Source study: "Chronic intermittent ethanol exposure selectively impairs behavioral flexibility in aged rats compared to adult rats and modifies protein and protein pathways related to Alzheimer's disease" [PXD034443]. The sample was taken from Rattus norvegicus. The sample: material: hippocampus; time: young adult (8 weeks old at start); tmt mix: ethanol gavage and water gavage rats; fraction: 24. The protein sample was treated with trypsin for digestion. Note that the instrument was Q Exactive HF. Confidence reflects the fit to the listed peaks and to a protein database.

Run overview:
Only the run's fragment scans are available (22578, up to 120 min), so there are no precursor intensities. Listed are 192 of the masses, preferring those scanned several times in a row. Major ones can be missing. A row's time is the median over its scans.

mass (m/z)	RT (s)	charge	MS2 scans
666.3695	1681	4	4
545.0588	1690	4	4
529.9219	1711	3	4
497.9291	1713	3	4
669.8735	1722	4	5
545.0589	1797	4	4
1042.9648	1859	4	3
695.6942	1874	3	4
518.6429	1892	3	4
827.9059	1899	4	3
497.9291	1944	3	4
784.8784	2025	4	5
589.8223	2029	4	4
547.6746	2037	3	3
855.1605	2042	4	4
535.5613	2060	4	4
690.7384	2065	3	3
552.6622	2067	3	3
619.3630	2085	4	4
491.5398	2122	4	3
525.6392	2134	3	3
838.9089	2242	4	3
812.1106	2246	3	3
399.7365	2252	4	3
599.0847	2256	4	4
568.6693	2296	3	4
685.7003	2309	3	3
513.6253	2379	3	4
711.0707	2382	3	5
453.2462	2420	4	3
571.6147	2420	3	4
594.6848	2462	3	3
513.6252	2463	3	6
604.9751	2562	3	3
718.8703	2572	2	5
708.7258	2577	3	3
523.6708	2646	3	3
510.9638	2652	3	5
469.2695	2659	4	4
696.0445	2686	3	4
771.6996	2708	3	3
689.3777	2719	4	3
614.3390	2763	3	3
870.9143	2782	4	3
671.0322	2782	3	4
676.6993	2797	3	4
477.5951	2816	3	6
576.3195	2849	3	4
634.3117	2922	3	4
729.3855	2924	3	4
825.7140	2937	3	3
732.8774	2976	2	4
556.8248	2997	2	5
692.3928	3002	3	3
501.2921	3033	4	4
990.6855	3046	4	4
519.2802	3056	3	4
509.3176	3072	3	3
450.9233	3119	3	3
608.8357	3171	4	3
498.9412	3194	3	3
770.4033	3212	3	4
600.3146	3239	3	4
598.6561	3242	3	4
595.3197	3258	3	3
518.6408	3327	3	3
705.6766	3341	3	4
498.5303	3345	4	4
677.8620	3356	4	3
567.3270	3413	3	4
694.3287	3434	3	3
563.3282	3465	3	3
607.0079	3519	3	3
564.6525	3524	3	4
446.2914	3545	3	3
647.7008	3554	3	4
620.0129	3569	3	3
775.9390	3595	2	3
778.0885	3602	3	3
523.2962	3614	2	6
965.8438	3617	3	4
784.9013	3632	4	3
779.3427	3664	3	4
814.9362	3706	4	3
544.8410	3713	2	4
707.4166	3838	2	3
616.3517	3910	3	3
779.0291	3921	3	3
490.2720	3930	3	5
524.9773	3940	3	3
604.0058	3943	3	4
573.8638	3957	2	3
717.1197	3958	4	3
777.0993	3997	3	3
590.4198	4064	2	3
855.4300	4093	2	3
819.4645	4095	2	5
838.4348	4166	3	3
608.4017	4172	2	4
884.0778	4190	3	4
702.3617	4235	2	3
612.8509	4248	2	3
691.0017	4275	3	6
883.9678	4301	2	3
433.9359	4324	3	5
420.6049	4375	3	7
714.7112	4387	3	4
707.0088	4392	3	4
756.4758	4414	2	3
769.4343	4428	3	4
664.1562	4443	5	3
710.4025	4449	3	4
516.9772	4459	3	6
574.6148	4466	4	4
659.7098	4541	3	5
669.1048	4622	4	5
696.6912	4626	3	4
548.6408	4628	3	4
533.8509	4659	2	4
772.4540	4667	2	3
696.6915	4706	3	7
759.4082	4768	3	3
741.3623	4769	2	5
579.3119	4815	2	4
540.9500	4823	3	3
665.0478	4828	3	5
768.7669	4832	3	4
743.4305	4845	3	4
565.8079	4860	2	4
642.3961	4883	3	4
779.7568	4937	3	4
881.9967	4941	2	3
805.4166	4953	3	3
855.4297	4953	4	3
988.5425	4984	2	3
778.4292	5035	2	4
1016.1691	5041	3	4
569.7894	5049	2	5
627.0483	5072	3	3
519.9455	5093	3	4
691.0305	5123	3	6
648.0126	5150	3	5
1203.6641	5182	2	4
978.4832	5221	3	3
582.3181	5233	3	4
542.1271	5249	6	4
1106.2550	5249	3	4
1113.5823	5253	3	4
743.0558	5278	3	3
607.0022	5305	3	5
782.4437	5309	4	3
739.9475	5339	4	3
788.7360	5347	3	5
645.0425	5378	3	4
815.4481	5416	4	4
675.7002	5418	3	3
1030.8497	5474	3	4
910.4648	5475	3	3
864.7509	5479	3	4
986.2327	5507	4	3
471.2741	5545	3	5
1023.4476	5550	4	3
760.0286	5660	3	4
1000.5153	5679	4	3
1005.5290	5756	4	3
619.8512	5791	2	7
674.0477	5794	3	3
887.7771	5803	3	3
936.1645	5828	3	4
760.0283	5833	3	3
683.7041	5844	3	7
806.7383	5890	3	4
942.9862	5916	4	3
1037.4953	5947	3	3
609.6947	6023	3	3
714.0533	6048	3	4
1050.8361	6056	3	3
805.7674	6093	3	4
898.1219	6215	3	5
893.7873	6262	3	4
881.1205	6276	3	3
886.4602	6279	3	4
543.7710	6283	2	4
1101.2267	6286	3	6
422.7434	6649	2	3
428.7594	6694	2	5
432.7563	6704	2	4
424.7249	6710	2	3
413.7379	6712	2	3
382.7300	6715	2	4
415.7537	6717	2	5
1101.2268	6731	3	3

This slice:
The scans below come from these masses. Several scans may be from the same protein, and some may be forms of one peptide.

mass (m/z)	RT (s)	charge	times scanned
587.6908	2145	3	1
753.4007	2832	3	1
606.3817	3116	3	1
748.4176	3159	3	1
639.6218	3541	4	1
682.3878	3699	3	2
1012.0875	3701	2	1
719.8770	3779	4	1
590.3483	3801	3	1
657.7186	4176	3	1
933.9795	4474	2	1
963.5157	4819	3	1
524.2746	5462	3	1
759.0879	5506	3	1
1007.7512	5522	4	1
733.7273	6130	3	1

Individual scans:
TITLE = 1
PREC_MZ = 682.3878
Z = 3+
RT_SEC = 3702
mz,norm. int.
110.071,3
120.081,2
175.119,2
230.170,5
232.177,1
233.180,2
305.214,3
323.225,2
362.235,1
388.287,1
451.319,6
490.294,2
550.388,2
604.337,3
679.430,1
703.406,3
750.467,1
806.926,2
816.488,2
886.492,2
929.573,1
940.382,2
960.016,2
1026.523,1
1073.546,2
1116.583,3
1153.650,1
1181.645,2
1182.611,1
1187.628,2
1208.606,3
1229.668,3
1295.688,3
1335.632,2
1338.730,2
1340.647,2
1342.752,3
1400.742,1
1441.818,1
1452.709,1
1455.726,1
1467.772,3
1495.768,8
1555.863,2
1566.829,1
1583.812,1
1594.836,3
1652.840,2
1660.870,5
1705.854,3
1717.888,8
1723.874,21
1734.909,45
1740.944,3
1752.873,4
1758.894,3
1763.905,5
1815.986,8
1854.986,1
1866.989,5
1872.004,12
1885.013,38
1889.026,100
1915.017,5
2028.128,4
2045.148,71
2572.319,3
Sequence: [TMTpro]-GQNVLLTENAEVK[TMTpro] + a sodium ion in place of a proton (+21.982 Da) (site open)
Confidence in the match: possible, 40%
Source protein: Misshapen-like kinase 1 (Mink1, F1LP90), if the peptide is right
Assignments:
whole tag: 305.214
b1: 362.235
y1: 451.319
b2: 490.294
y2: 550.388
b3: 604.337
y3: 679.430
b4: 703.406
y4: 750.467
b5: 816.488
b6: 929.573
y7: 1116.583
a8: 1153.650
b8: 1181.645
y8: 1229.668
b9: 1295.688
y9: 1342.752
y10: 1441.818
a11: 1467.772
b11: 1495.768
y11: 1555.863
b12: 1594.836
p: 2045.148

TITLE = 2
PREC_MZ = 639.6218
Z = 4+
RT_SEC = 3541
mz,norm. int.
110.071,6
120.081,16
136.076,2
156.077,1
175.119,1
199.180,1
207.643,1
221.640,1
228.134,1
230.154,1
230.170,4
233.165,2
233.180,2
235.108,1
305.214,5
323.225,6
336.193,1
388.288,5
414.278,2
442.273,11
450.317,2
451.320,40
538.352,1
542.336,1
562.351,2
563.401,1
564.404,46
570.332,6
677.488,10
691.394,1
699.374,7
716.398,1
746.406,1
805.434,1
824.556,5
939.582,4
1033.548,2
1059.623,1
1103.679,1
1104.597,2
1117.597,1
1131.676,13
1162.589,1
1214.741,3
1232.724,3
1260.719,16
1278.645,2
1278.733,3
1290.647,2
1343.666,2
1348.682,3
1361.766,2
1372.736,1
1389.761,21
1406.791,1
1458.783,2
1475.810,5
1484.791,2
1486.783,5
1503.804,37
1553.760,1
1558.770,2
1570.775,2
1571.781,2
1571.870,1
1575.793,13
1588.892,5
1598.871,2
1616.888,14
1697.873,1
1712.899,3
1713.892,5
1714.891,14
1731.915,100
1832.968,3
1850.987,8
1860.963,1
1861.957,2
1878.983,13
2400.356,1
Sequence: [TMTpro]-HQEK[TMTpro]EENLDFIIK[TMTpro]
Confidence in the match: confident, 99%
Source protein: Zinc-regulated GTPase metalloprotein activator 1 (Zng1, Q99MB4)
Assignments:
immonium H: 110.071
immonium F: 120.081
b1^2: 221.640
internal NL: 228.134
whole tag: 305.214
a1: 414.278
b1: 442.273
y1: 451.320
a2: 542.336
internal EK[TMTpro]: 562.351
y2: 564.404
b2: 570.332
y3: 677.488
internal EK[TMTpro]E: 691.394
b3: 699.374
internal K[TMTpro]EEN: 805.434
y4: 824.556
y5: 939.582
a4: 1103.679
b4: 1131.676
a5: 1232.724
b5: 1260.719
y8-NH3: 1278.733
a6: 1361.766
b6-NH3: 1372.736
b6: 1389.761
y9-H2O: 1406.791
a7: 1475.810
b7-NH3: 1486.783
b7: 1503.804
a8: 1588.892
b8-H2O: 1598.871
b8: 1616.888
b9-H2O: 1713.892
b9-NH3: 1714.891
b9: 1731.915
a10: 1850.987
b10-H2O: 1860.963
b10-NH3: 1861.957
b10: 1878.983

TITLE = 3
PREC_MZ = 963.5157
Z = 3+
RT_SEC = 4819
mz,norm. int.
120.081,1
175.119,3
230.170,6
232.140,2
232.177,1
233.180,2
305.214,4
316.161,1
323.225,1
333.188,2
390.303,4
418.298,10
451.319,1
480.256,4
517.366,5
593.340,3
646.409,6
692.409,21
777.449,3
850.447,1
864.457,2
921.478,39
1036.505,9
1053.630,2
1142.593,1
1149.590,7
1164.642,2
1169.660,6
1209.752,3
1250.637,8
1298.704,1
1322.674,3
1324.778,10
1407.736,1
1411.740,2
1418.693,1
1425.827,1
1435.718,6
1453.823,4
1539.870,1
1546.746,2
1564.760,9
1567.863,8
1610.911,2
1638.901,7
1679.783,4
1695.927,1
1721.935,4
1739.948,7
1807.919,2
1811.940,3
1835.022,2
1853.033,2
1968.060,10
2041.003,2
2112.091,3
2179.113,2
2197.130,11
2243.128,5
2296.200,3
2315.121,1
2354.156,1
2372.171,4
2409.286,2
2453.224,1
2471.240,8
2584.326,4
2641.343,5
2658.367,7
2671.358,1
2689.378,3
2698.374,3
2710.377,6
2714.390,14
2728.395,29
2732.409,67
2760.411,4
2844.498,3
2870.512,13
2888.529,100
Sequence: [TMTpro]-IVEMK[TMTpro]DENATLDGGDVLFTGR
Confidence in the match: confident, 99%
Source protein: N(G),N(G)-dimethylarginine dimethylaminohydrolase 1 (Ddah1, O08557)
Assignments:
immonium F: 120.081
y1: 175.119
y2: 232.140
whole tag: 305.214
y3-NH3: 316.161
y3: 333.188
a1: 390.303
b1: 418.298
y4: 480.256
b2: 517.366
y5: 593.340
b3: 646.409
y6: 692.409
b4: 777.449
y8: 864.457
y9: 921.478
y10: 1036.505
y11: 1149.590
b5: 1209.752
y12: 1250.637
b6: 1324.778
y14-NH3: 1418.693
a7: 1425.827
y14: 1435.718
b7: 1453.823
a8: 1539.870
y15-H2O: 1546.746
y15: 1564.760
b8: 1567.863
a9: 1610.911
b9: 1638.901
y16: 1679.783
b10-H2O: 1721.935
b10: 1739.948
b11-H2O: 1835.022
b11: 1853.033
b12: 1968.060
y17: 2112.091
b15-H2O: 2179.113
b15: 2197.130
y18: 2243.128
b16: 2296.200
y19-H2O: 2354.156
y19: 2372.171
b17: 2409.286
y20-H2O: 2453.224
y20: 2471.240
p: 2888.529

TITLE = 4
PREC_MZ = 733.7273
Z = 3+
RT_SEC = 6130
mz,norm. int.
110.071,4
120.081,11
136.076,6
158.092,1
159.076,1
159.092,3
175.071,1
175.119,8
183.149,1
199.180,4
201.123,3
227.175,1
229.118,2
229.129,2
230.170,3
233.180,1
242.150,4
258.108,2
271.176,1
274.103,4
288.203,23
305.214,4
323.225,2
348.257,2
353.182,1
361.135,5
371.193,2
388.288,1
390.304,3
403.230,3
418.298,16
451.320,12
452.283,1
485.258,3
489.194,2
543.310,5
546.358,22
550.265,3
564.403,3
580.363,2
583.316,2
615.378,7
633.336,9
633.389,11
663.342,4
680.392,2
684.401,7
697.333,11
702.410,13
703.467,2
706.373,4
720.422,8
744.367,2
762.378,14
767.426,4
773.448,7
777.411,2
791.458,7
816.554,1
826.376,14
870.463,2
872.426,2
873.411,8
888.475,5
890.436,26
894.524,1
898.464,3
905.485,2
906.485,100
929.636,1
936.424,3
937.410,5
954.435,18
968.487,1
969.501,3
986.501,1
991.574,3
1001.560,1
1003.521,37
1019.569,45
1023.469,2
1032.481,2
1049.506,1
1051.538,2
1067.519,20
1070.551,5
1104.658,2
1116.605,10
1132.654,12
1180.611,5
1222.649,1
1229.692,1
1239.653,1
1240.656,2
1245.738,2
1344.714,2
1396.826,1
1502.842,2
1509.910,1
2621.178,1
Sequence: [TMTpro]-IQSSADLIIQEFM[Oxidation]DLR
Confidence in the match: confident, 99%
Source protein: Dystonin (Dst, A0A8I5ZQD4)
Assignments:
immonium F: 120.081
y1-NH3: 158.092
internal SA: 159.076
internal SS: 175.071
y1: 175.119
internal LI-CO: 199.180
internal DL-CO: 201.123
internal LI: 227.175
internal DL: 229.118
internal IQ: 242.150
internal QE: 258.108
y2-NH3: 271.176
internal SAD: 274.103
y2: 288.203
whole tag: 305.214
internal IQE-H2O: 353.182
internal SSAD: 361.135
internal IQE: 371.193
a1: 390.304
y3: 403.230
b1: 418.298
b2: 546.358
y4: 550.265
b3-H2O: 615.378
y5-CH4SO: 633.336
b3: 633.389
y5: 697.333
b4-H2O: 702.410
b4: 720.422
y6-CH4SO: 762.378
b5-H2O: 773.448
b5: 791.458
y6: 826.376
b6-H2O: 888.475
y7-CH4SO: 890.436
b6: 906.485
y7-H2O: 936.424
y7-NH3: 937.410
y7: 954.435
a7: 991.574
b7-H2O: 1001.560
y8-CH4SO: 1003.521
b7: 1019.569
y8-H2O: 1049.506
y8: 1067.519
a8: 1104.658
y9-CH4SO: 1116.605
b8: 1132.654
y9: 1180.611
y10-CH4SO: 1229.692
b9: 1245.738
y11-CH4SO: 1344.714
b11: 1502.842

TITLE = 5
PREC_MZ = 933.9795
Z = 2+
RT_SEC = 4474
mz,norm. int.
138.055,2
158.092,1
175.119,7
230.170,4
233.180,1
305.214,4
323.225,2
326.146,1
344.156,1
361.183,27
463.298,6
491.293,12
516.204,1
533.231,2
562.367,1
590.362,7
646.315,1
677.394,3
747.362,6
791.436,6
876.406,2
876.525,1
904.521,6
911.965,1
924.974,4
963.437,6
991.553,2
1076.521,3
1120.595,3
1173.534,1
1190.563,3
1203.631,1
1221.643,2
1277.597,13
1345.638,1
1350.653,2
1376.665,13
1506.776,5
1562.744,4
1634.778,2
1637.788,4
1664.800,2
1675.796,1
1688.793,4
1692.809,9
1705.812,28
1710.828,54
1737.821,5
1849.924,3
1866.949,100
Sequence: [TMTpro]-WVSNISETLGDGER
Confidence in the match: confident, 99%
Source protein: Dystonin (Dst, A0A8I5ZQD4)
Assignments:
y1-NH3: 158.092
y1: 175.119
whole tag: 305.214
y3-NH3: 344.156
y3: 361.183
a1: 463.298
b1: 491.293
y5-NH3: 516.204
y5: 533.231
a2: 562.367
b2: 590.362
y6: 646.315
b3: 677.394
y7: 747.362
b4: 791.436
y8: 876.406
a5: 876.525
b5: 904.521
p-H2O^2: 924.974
y9: 963.437
b6: 991.553
y10: 1076.521
b7: 1120.595
y11-NH3: 1173.534
y11: 1190.563
b8-H2O: 1203.631
b8: 1221.643
y12: 1277.597
y13: 1376.665
b11: 1506.776
p: 1866.949

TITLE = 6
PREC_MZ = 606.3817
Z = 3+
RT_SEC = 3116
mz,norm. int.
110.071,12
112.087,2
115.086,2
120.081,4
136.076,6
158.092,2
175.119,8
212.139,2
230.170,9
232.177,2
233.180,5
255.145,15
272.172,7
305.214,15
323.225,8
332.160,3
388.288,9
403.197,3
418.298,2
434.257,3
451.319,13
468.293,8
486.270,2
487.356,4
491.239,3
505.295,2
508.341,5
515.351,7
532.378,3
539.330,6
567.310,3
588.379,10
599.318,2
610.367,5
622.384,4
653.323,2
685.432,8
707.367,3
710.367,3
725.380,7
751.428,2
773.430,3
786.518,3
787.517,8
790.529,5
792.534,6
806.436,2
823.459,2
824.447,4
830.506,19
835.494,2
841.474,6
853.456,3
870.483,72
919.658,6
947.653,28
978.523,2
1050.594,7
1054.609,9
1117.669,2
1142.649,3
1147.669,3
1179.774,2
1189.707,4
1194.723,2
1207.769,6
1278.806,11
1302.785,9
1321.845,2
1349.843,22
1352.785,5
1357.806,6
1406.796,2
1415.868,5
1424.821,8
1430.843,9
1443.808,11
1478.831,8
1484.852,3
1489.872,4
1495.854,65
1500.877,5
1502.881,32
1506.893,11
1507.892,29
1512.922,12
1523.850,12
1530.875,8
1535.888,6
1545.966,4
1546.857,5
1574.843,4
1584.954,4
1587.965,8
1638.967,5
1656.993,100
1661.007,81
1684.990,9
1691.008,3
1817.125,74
Sequence: [TMTpro]-PLK[TMTpro]PYAAPVPR
Confidence in the match: confident, 99%
Source protein: Misshapen-like kinase 1 (Mink1, F1LP90)
Assignments:
immonium R-NH3: 112.087
immonium Y: 136.076
y1-NH3: 158.092
y1: 175.119
y2-NH3: 255.145
y2: 272.172
whole tag: 305.214
internal PYA: 332.160
internal PYAA: 403.197
y4: 468.293
a2: 487.356
b2: 515.351
y5: 539.330
internal PYAAPV: 599.318
y6: 610.367
y7: 773.430
y8-NH3: 853.456
y8: 870.483
a3: 919.658
b3: 947.653
a5: 1179.774
b5: 1207.769
b6: 1278.806
y9: 1302.785
a7: 1321.845
b7: 1349.843
y10: 1415.868
b9: 1545.966
p: 1817.125

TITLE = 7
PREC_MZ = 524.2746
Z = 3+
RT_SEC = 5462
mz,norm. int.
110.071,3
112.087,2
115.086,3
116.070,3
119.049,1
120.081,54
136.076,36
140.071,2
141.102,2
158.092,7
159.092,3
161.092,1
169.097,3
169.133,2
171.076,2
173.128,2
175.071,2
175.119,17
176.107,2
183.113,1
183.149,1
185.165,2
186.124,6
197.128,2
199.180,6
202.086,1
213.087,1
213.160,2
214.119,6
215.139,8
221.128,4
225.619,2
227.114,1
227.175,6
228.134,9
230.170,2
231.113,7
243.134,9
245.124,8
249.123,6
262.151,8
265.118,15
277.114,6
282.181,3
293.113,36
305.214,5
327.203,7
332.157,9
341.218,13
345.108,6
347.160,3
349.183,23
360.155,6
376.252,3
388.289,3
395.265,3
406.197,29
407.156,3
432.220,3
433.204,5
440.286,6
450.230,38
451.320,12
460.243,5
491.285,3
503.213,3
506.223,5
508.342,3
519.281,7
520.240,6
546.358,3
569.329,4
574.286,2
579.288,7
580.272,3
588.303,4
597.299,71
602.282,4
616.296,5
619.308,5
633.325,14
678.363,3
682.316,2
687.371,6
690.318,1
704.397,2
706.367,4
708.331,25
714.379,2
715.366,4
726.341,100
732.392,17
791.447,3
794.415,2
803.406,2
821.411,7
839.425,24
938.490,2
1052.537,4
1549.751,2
Sequence: YELLNVLEFTSSR
Confidence in the match: confident, 99%
Source protein: Phospholipid-transporting ATPase (Atp8a1, A6JDA0)
Assignments:
immonium R-NH3: 112.087
immonium F: 120.081
immonium Y: 136.076
y1-NH3: 158.092
internal SS: 175.071
y1: 175.119
internal VL-CO: 185.165
internal NV-CO: 186.124
internal LL-CO: 199.180
internal VL: 213.160
internal NV: 214.119
internal EL-CO: 215.139
internal FT-CO: 221.128
y4^2: 225.619
internal LL: 227.175
internal LN: 228.134
internal FT-H2O: 231.113
internal EL: 243.134
y2-NH3: 245.124
internal FT: 249.123
y2: 262.151
a2: 265.118
b2: 293.113
internal LNV: 327.203
y3-NH3: 332.157
internal LLN: 341.218
y3: 349.183
b3: 406.197
y4-H2O: 432.220
y4-NH3: 433.204
internal LLNV: 440.286
y4: 450.230
a4: 491.285
b4: 519.281
y5-H2O: 579.288
y5-NH3: 580.272
y5: 597.299
b5-NH3: 616.296
b5: 633.325
a6: 704.397
y6-H2O: 708.331
b6-H2O: 714.379
b6-NH3: 715.366
y6: 726.341
b6: 732.392
y7-H2O: 821.411
y7: 839.425
y8: 938.490
y9: 1052.537

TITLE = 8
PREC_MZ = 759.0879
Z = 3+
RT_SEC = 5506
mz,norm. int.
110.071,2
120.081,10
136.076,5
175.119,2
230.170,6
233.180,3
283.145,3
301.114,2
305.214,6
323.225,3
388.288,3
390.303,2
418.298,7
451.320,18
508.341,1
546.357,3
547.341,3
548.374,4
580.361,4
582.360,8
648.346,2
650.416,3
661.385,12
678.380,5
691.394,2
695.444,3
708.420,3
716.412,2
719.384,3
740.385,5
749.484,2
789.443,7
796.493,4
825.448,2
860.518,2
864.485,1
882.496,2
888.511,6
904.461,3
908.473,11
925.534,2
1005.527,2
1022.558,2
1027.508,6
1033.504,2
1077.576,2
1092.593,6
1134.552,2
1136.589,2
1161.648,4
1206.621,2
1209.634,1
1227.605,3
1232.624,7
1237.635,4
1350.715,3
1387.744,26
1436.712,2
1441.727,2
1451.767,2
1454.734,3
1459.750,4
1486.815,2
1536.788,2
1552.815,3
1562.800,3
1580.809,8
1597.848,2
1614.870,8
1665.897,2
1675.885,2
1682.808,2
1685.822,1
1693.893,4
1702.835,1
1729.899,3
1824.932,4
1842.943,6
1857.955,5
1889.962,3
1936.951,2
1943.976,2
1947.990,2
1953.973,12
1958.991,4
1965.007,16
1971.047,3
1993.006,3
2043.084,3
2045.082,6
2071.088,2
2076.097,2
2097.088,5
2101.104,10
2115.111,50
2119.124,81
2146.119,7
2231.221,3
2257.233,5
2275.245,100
Sequence: [TMTpro]-LQDQVPETIETLMK[TMTpro] + a sodium ion in place of a proton (+21.982 Da) (site open)
Confidence in the match: probable, 90%
Source protein: Phospholipid-transporting ATPase (Atp8a1, A6JDA0)
Assignments:
whole tag: 305.214
a1: 390.303
b1: 418.298
y1: 451.320
b2: 546.357
y2: 582.360
b3: 661.385
y3: 695.444
b4: 789.443
y4: 796.493
a5: 860.518
b5: 888.511
y5: 925.534
b7: 1136.589
a8: 1209.634
b8: 1237.635
b9: 1350.715
y9: 1387.744
y10: 1486.815
a11: 1552.815
b11-H2O: 1562.800
b11: 1580.809
y11-NH3: 1597.848
y11: 1614.870
a12: 1665.897
b12-H2O: 1675.885
b12: 1693.893
y12: 1729.899
b13: 1824.932
y13: 1857.955
p: 2275.245

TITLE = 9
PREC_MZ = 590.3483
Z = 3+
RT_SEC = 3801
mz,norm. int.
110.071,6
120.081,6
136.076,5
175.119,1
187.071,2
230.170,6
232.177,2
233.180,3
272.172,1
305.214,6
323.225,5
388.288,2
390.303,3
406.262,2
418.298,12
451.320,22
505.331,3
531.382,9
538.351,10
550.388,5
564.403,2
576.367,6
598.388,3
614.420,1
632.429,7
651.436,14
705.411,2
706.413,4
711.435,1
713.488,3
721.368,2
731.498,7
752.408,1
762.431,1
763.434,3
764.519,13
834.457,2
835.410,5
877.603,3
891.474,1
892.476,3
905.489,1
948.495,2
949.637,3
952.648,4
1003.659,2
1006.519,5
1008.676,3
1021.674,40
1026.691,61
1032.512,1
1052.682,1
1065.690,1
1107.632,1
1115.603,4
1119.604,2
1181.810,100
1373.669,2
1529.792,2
Sequence: [TMTpro]-TVAEGENLLSK[TMTpro]
Confidence in the match: confident, 99%
Source protein: Dystonin (Dst, A0A8I5ZQD4)
Assignments:
whole tag: 305.214
b1: 406.262
y1: 451.320
b2: 505.331
y2: 538.351
b3: 576.367
y3: 651.436
b4: 705.411
b5: 762.431
y4: 764.519
b6: 891.474

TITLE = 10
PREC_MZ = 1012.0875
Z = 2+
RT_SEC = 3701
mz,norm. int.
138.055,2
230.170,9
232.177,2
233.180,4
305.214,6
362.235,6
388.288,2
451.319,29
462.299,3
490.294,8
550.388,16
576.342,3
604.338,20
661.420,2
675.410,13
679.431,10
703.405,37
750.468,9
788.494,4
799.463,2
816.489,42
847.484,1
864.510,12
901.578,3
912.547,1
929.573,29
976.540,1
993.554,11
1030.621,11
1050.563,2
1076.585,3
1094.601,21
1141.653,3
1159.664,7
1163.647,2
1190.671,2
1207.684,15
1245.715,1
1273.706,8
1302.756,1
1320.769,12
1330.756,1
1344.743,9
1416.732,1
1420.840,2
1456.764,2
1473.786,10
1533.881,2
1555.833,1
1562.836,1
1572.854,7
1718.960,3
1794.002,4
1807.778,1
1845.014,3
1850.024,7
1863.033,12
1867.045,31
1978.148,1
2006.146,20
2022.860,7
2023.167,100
Sequence: [TMTpro]-GQNVLLTENAEVK[TMTpro]
Confidence in the match: confident, 99%
Source protein: Misshapen-like kinase 1 (Mink1, F1LP90)
Assignments:
whole tag: 305.214
b1: 362.235
y1: 451.319
a2: 462.299
b2: 490.294
y2: 550.388
a3: 576.342
b3: 604.338
y3-H2O: 661.420
a4: 675.410
y3: 679.431
b4: 703.405
y4: 750.468
a5: 788.494
b5-NH3: 799.463
b5: 816.489
y5-NH3: 847.484
y5: 864.510
a6: 901.578
b6-NH3: 912.547
b6: 929.573
y6: 993.554
b7: 1030.621
y7-H2O: 1076.585
y7: 1094.601
b8-H2O: 1141.653
b8: 1159.664
y8: 1207.684
a9: 1245.715
b9: 1273.706
y9-H2O: 1302.756
y9: 1320.769
b10: 1344.743
b11-NH3: 1456.764
b11: 1473.786
y11: 1533.881
b12-NH3: 1555.833
b12: 1572.854
p: 2023.167

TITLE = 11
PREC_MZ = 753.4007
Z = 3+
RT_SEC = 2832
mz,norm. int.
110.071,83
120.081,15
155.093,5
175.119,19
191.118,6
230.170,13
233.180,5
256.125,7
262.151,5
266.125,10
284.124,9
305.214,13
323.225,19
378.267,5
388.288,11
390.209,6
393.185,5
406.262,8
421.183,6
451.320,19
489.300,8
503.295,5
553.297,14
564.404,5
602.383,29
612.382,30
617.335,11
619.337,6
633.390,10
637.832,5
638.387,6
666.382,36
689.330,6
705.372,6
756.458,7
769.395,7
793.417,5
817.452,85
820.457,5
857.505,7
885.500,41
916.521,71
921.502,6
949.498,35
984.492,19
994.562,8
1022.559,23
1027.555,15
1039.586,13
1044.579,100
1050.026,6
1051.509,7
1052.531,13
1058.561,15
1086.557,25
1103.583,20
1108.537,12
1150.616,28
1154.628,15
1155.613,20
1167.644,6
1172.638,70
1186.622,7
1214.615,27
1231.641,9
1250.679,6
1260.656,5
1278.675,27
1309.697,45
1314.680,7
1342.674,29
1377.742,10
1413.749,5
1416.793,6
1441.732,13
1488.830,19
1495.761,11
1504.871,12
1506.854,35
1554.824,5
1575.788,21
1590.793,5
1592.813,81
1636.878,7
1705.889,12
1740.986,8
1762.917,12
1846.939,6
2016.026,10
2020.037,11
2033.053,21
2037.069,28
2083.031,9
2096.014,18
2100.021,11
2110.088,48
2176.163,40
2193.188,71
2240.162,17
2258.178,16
Sequence: [TMTpro]-TM[Oxidation]LPGEHQQVLSNLQSR
Confidence in the match: confident, 99%
Source protein: Dystonin (Dst, A0A8I5ZQD4)
Assignments:
immonium H: 110.071
y1: 175.119
y2: 262.151
internal HQ: 266.125
internal PGE: 284.124
whole tag: 305.214
a1: 378.267
y3: 390.209
b1: 406.262
internal PGEH: 421.183
b2-CH4SO: 489.300
y4: 503.295
b2: 553.297
b3-CH4SO: 602.383
y5: 617.335
a3: 638.387
b3: 666.382
b5-CH4SO: 756.458
y7: 817.452
b5: 820.457
b6-CH4SO: 885.500
y8: 916.521
a6: 921.502
b6: 949.498
b7-CH4SO: 1022.559
y9-NH3: 1027.555
y9: 1044.579
a7: 1058.561
b7: 1086.557
b8-CH4SO: 1150.616
y10-H2O: 1154.628
y10-NH3: 1155.613
y10: 1172.638
a8: 1186.622
b8: 1214.615
b9-CH4SO: 1278.675
y11: 1309.697
a9: 1314.680
b9: 1342.674
b10-CH4SO: 1377.742
a10: 1413.749
b10: 1441.732
y13: 1495.761
b11: 1554.824
y14-NH3: 1575.788
y14: 1592.813
y15: 1705.889
p: 2258.178
Further peaks fit a co-eluting peptide: [TMTpro]-AGTVC[Carbamidomethyl]SGNGVC[Carbamidomethyl]SNELK[TMTpro] [z=3] - y1 451.320, y2 564.404, b4 633.390, b5 793.417, b8 1051.509, b9 1108.537

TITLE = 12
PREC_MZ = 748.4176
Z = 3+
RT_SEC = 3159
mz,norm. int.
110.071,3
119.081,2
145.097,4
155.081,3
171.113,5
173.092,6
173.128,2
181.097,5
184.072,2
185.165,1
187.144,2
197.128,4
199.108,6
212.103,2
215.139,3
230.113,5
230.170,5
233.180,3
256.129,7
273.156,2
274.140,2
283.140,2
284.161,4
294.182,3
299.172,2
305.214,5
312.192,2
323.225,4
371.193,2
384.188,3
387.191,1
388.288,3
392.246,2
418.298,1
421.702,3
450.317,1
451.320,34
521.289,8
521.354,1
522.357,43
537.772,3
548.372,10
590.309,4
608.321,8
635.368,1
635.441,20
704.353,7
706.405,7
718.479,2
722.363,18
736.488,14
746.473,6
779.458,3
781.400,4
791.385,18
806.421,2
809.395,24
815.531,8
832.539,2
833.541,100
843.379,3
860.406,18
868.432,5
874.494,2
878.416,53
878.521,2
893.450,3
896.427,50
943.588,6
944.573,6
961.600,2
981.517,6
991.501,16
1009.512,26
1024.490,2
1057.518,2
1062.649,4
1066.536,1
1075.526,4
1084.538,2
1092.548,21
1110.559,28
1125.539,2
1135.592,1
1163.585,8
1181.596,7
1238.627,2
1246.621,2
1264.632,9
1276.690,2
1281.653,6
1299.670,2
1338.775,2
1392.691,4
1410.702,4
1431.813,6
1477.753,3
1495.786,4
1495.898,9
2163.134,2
Sequence: [TMTpro]-SESNSSITATQPTLAK[TMTpro]
Confidence in the match: confident, 99%
Source protein: Dystonin (Dst, A0A8I5ZQD4)
Assignments:
internal TA-CO: 145.097
internal TA-H2O: 155.081
internal PT-CO: 171.113
internal TA: 173.092
internal PT-H2O: 181.097
internal IT-CO: 187.144
internal IT-H2O: 197.128
internal PT: 199.108
internal TQ-H2O: 212.103
internal IT: 215.139
internal TQ: 230.113
internal TAT-H2O: 256.129
internal TAT: 274.140
internal PTL-H2O: 294.182
whole tag: 305.214
internal PTL: 312.192
b1: 392.246
y1: 451.320
b2: 521.289
y2: 522.357
b3-H2O: 590.309
b3: 608.321
y3: 635.441
b4-H2O: 704.353
y4-H2O: 718.479
b4: 722.363
y4: 736.488
a5: 781.400
b5-H2O: 791.385
b5: 809.395
y5-H2O: 815.531
y5: 833.541
a6: 868.432
b6-H2O: 878.416
b6: 896.427
y6-H2O: 943.588
y6-NH3: 944.573
y6: 961.600
a7: 981.517
b7-H2O: 991.501
b7: 1009.512
y7: 1062.649
b8-H2O: 1092.548
b8: 1110.559
b9-H2O: 1163.585
b9: 1181.596
b10-H2O: 1264.632
b11-H2O: 1392.691
b11: 1410.702

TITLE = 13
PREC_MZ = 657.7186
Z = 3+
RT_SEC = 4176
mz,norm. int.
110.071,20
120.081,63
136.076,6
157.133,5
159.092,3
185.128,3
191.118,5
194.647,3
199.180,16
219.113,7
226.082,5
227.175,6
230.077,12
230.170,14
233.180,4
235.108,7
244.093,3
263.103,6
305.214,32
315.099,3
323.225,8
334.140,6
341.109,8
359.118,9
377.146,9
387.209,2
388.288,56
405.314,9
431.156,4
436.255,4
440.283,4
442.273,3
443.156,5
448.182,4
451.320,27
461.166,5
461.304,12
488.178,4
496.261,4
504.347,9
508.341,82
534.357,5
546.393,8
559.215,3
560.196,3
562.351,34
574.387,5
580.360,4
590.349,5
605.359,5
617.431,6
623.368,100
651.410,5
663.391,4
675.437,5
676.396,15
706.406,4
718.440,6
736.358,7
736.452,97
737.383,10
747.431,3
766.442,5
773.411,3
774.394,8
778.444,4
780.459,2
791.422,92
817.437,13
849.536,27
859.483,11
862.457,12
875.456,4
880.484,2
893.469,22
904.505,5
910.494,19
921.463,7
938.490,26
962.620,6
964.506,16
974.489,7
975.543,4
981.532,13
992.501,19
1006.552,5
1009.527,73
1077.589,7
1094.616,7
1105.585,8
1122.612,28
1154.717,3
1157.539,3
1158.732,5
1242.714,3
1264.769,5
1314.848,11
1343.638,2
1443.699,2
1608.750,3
Sequence: K[TMTpro]ENDFALIIDGK[TMTpro]
Confidence in the match: probable, 90%
Next best: [TMTpro]-KENDFALIIDGK[TMTpro] [unlikely, 5%]
These differ only in where the modification sits.
Source protein: Phospholipid-transporting ATPase (Atp8a1, A6JDA0)
Assignments under the best match:
immonium F: 120.081
internal AL-CO: 157.133
internal AL: 185.128
internal FA-CO: 191.118
internal LI-CO: 199.180
internal FA: 219.113
internal EN-H2O: 226.082
internal LI: 227.175
internal ND: 230.077
internal DF-CO: 235.108
internal EN: 244.093
internal DF: 263.103
whole tag: 305.214
internal DFA: 334.140
internal END-H2O: 341.109
internal END: 359.118
internal NDF: 377.146
b4-H2O^2: 387.209
a1: 405.314
internal NDFA: 448.182
y1: 451.320
b6-H2O^2: 496.261
y2: 508.341
a2: 534.357
b2: 562.351
y3-H2O: 605.359
y3: 623.368
b3: 676.396
y4-H2O: 718.440
y4: 736.452
b4-H2O: 773.411
b4-NH3: 774.394
b4: 791.422
y5: 849.536
a5: 910.494
b5-NH3: 921.463
b5: 938.490
y6: 962.620
a6: 981.532
b6-NH3: 992.501
b6: 1009.527
a7: 1094.616
b7-NH3: 1105.585
b7: 1122.612

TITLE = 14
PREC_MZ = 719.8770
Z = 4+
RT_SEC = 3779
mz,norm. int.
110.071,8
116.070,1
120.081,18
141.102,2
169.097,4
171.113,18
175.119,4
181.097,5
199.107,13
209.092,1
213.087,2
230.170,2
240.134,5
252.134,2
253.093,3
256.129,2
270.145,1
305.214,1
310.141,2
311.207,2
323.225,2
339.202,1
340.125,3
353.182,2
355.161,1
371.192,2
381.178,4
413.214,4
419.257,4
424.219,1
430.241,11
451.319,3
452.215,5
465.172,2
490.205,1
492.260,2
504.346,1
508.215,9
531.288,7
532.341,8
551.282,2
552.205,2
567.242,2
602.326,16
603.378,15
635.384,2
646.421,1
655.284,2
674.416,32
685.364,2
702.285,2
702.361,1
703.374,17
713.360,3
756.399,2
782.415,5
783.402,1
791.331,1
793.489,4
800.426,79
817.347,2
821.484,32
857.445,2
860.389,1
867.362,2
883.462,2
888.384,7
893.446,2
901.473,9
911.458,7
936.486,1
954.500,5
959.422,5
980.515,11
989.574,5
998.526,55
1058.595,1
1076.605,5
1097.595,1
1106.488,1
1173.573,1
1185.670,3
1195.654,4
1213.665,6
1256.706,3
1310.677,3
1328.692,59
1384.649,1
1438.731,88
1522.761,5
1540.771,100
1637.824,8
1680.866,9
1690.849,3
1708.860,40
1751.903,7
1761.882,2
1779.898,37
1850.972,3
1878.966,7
Sequence: [TMTpro]-NLAAFPASHDPDPAAVPTPTATPSAR
Confidence in the match: confident, 99%
Source protein: Misshapen-like kinase 1 (Mink1, F1LP90)
Assignments:
immonium H: 110.071
immonium F: 120.081
internal PA-CO: 141.102
internal PA: 169.097
internal AV: 171.113
y1: 175.119
internal PT-H2O: 181.097
internal PT: 199.107
internal DP: 213.087
internal PAA: 240.134
internal PTA-H2O: 252.134
internal HD: 253.093
internal PAS: 256.129
internal PTA: 270.145
whole tag: 305.214
internal PDP: 310.141
internal PAAV: 339.202
internal SHD: 340.125
internal DPAA: 355.161
internal TPTA: 371.192
internal PDPA: 381.178
y4-NH3: 413.214
b1: 419.257
y4: 430.241
internal PDPAA: 452.215
internal HDPD: 465.172
a2: 504.346
internal PASHD: 508.215
y5: 531.288
b2: 532.341
internal PDPAAV: 551.282
y6: 602.326
b3: 603.378
a4: 646.421
b4: 674.416
y7-H2O: 685.364
y7: 703.374
y8-H2O: 782.415
y8-NH3: 783.402
a5: 793.489
y8: 800.426
b5: 821.484
y9-H2O: 883.462
y9: 901.473
y10-H2O: 980.515
b7: 989.574
y10: 998.526
b8-H2O: 1058.595
b8: 1076.605
y11: 1097.595
a9: 1185.670
b9-H2O: 1195.654
b9: 1213.665
b10-H2O: 1310.677
b10: 1328.692
b12-H2O: 1522.761
b12: 1540.771
b13: 1637.824
a14: 1680.866
b14-H2O: 1690.849
b14: 1708.860
a15: 1751.903
b15-H2O: 1761.882
b15: 1779.898
a16: 1850.972
b16: 1878.966

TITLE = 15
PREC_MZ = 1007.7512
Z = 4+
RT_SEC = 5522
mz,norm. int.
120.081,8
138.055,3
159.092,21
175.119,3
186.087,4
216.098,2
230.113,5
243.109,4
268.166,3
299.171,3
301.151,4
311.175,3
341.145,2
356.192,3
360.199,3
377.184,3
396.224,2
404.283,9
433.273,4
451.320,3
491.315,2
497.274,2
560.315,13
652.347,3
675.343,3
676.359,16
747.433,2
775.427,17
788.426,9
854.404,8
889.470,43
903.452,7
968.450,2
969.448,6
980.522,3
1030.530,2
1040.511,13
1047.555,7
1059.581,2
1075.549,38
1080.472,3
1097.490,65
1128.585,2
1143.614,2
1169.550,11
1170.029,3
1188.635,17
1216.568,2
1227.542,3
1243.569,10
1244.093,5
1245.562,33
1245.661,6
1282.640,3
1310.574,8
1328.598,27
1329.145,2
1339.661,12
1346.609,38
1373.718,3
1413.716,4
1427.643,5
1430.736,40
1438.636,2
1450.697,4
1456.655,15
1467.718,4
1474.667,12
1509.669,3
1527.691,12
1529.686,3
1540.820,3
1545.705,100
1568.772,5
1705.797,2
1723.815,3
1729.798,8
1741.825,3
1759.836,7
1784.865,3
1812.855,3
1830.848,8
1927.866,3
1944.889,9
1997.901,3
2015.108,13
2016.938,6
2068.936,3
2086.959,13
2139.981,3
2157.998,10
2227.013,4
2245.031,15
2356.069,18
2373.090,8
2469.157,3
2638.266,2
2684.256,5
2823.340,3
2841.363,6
Sequence: [TMTpro]-QQDVNWLGQGLIQSAAANTC[Carbamidomethyl]TQGLEHDLDSINAR
Confidence in the match: confident, 99%
Source protein: Dystonin (Dst, A0A8I5ZQD4)
Assignments:
immonium W: 159.092
y1: 175.119
internal SAA: 230.113
internal GQG: 243.109
internal LGQ: 299.171
internal SAAA: 301.151
internal LGQG: 356.192
y3: 360.199
b1: 433.273
y5: 560.315
y6: 675.343
b3: 676.359
a4: 747.433
b4: 775.427
y7: 788.426
b5: 889.470
y8: 903.452
y9: 1040.511
a6: 1047.555
b6: 1075.549
y10: 1169.550
b7: 1188.635
b8: 1245.661
y11: 1282.640
y12: 1339.661
b9: 1373.718
b10-NH3: 1413.716
b10: 1430.736
y13-NH3: 1450.697
y13: 1467.718
y14: 1568.772
y18-NH3: 1997.901
y19-NH3: 2068.936
y20-NH3: 2139.981
y21-NH3: 2227.013
y25-NH3: 2638.266
y27-NH3: 2823.340

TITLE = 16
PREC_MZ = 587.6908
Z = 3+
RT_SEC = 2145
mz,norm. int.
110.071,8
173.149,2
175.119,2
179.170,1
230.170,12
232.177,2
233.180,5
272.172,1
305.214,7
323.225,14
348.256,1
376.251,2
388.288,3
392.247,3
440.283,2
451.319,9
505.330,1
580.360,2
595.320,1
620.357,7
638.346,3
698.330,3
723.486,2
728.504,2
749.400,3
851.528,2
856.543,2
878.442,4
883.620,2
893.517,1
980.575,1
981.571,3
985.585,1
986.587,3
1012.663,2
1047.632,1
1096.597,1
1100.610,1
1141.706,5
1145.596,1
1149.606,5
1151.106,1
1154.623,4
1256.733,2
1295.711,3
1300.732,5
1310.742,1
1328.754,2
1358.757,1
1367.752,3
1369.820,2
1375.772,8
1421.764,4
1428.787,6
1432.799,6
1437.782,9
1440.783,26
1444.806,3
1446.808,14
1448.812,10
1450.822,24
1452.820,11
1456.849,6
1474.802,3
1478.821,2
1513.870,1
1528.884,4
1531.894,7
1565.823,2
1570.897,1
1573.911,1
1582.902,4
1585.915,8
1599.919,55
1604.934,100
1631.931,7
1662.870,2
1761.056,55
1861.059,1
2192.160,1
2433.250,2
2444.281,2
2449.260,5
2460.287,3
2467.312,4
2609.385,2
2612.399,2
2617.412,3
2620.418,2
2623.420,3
Sequence: [TMTpro]-SLDEEK[TMTpro]K[TMTpro]
Confidence in the match: probable, 90%
Source protein: Dystonin (Dst, A0A8I5ZQD4)
Assignments:
whole tag: 305.214
b1: 392.247
y1: 451.319
b2: 505.330
b3: 620.357
b4: 749.400
b5: 878.442
y2: 883.620
y3: 1012.663
y4: 1141.706
y5: 1256.733
b6: 1310.742
y6: 1369.820
p: 1761.056

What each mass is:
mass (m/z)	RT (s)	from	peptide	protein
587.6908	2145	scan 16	[TMTpro]-SLDEEK[TMTpro]K[TMTpro]	Dst
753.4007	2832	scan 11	[TMTpro]-TM[Oxidation]LPGEHQQVLSNLQSR	Dst
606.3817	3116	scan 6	[TMTpro]-PLK[TMTpro]PYAAPVPR	Mink1
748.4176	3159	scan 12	[TMTpro]-SESNSSITATQPTLAK[TMTpro]	Dst
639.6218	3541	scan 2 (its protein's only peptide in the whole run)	[TMTpro]-HQEK[TMTpro]EENLDFIIK[TMTpro]	Zng1 (rests on one peptide)
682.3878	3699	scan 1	[TMTpro]-GQNVLLTENAEVK[TMTpro] and a sodium ion in place of a proton (+21.982 Da), position not fixed by the fragments (only a guess)	Mink1, if the peptide is right
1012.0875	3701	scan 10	[TMTpro]-GQNVLLTENAEVK[TMTpro]	Mink1
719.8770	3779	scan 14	[TMTpro]-NLAAFPASHDPDPAAVPTPTATPSAR	Mink1
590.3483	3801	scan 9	[TMTpro]-TVAEGENLLSK[TMTpro]	Dst
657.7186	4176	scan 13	K[TMTpro]ENDFALIIDGK[TMTpro] (site uncertain)	Atp8a1
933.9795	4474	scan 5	[TMTpro]-WVSNISETLGDGER	Dst
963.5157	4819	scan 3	[TMTpro]-IVEMK[TMTpro]DENATLDGGDVLFTGR	Ddah1
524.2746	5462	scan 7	YELLNVLEFTSSR	Atp8a1
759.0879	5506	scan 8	[TMTpro]-LQDQVPETIETLMK[TMTpro] with a sodium ion in place of a proton (+21.982 Da); the site is not settled	Atp8a1
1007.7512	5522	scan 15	[TMTpro]-QQDVNWLGQGLIQSAAANTC[Carbamidomethyl]TQGLEHDLDSINAR	Dst
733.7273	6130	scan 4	[TMTpro]-IQSSADLIIQEFM[Oxidation]DLR	Dst

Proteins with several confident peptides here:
- Scans 4, 5, 9, 11, 12, 15 and 16: 7 peptides of Dystonin (Dst, A0A8I5ZQD4). These scans cover residues 1176-1192, 1566-1581, 1611-1617, 1629-1642, 4999-5009, 5432-5465 and 7455-7470 of its 7701 residues.
- Scans 6, 10 and 14: 3 peptides of Misshapen-like kinase 1 (Mink1, F1LP90). These scans cover residues 156-168, 589-599 and 610-635 of its 1336 residues. Scan 1 may belong here too.
- Scans 7, 8 and 13: 3 peptides of Phospholipid-transporting ATPase (Atp8a1, A6JDA0). These scans cover residues 526-538, 648-661 and 721-732 of its 1088 residues.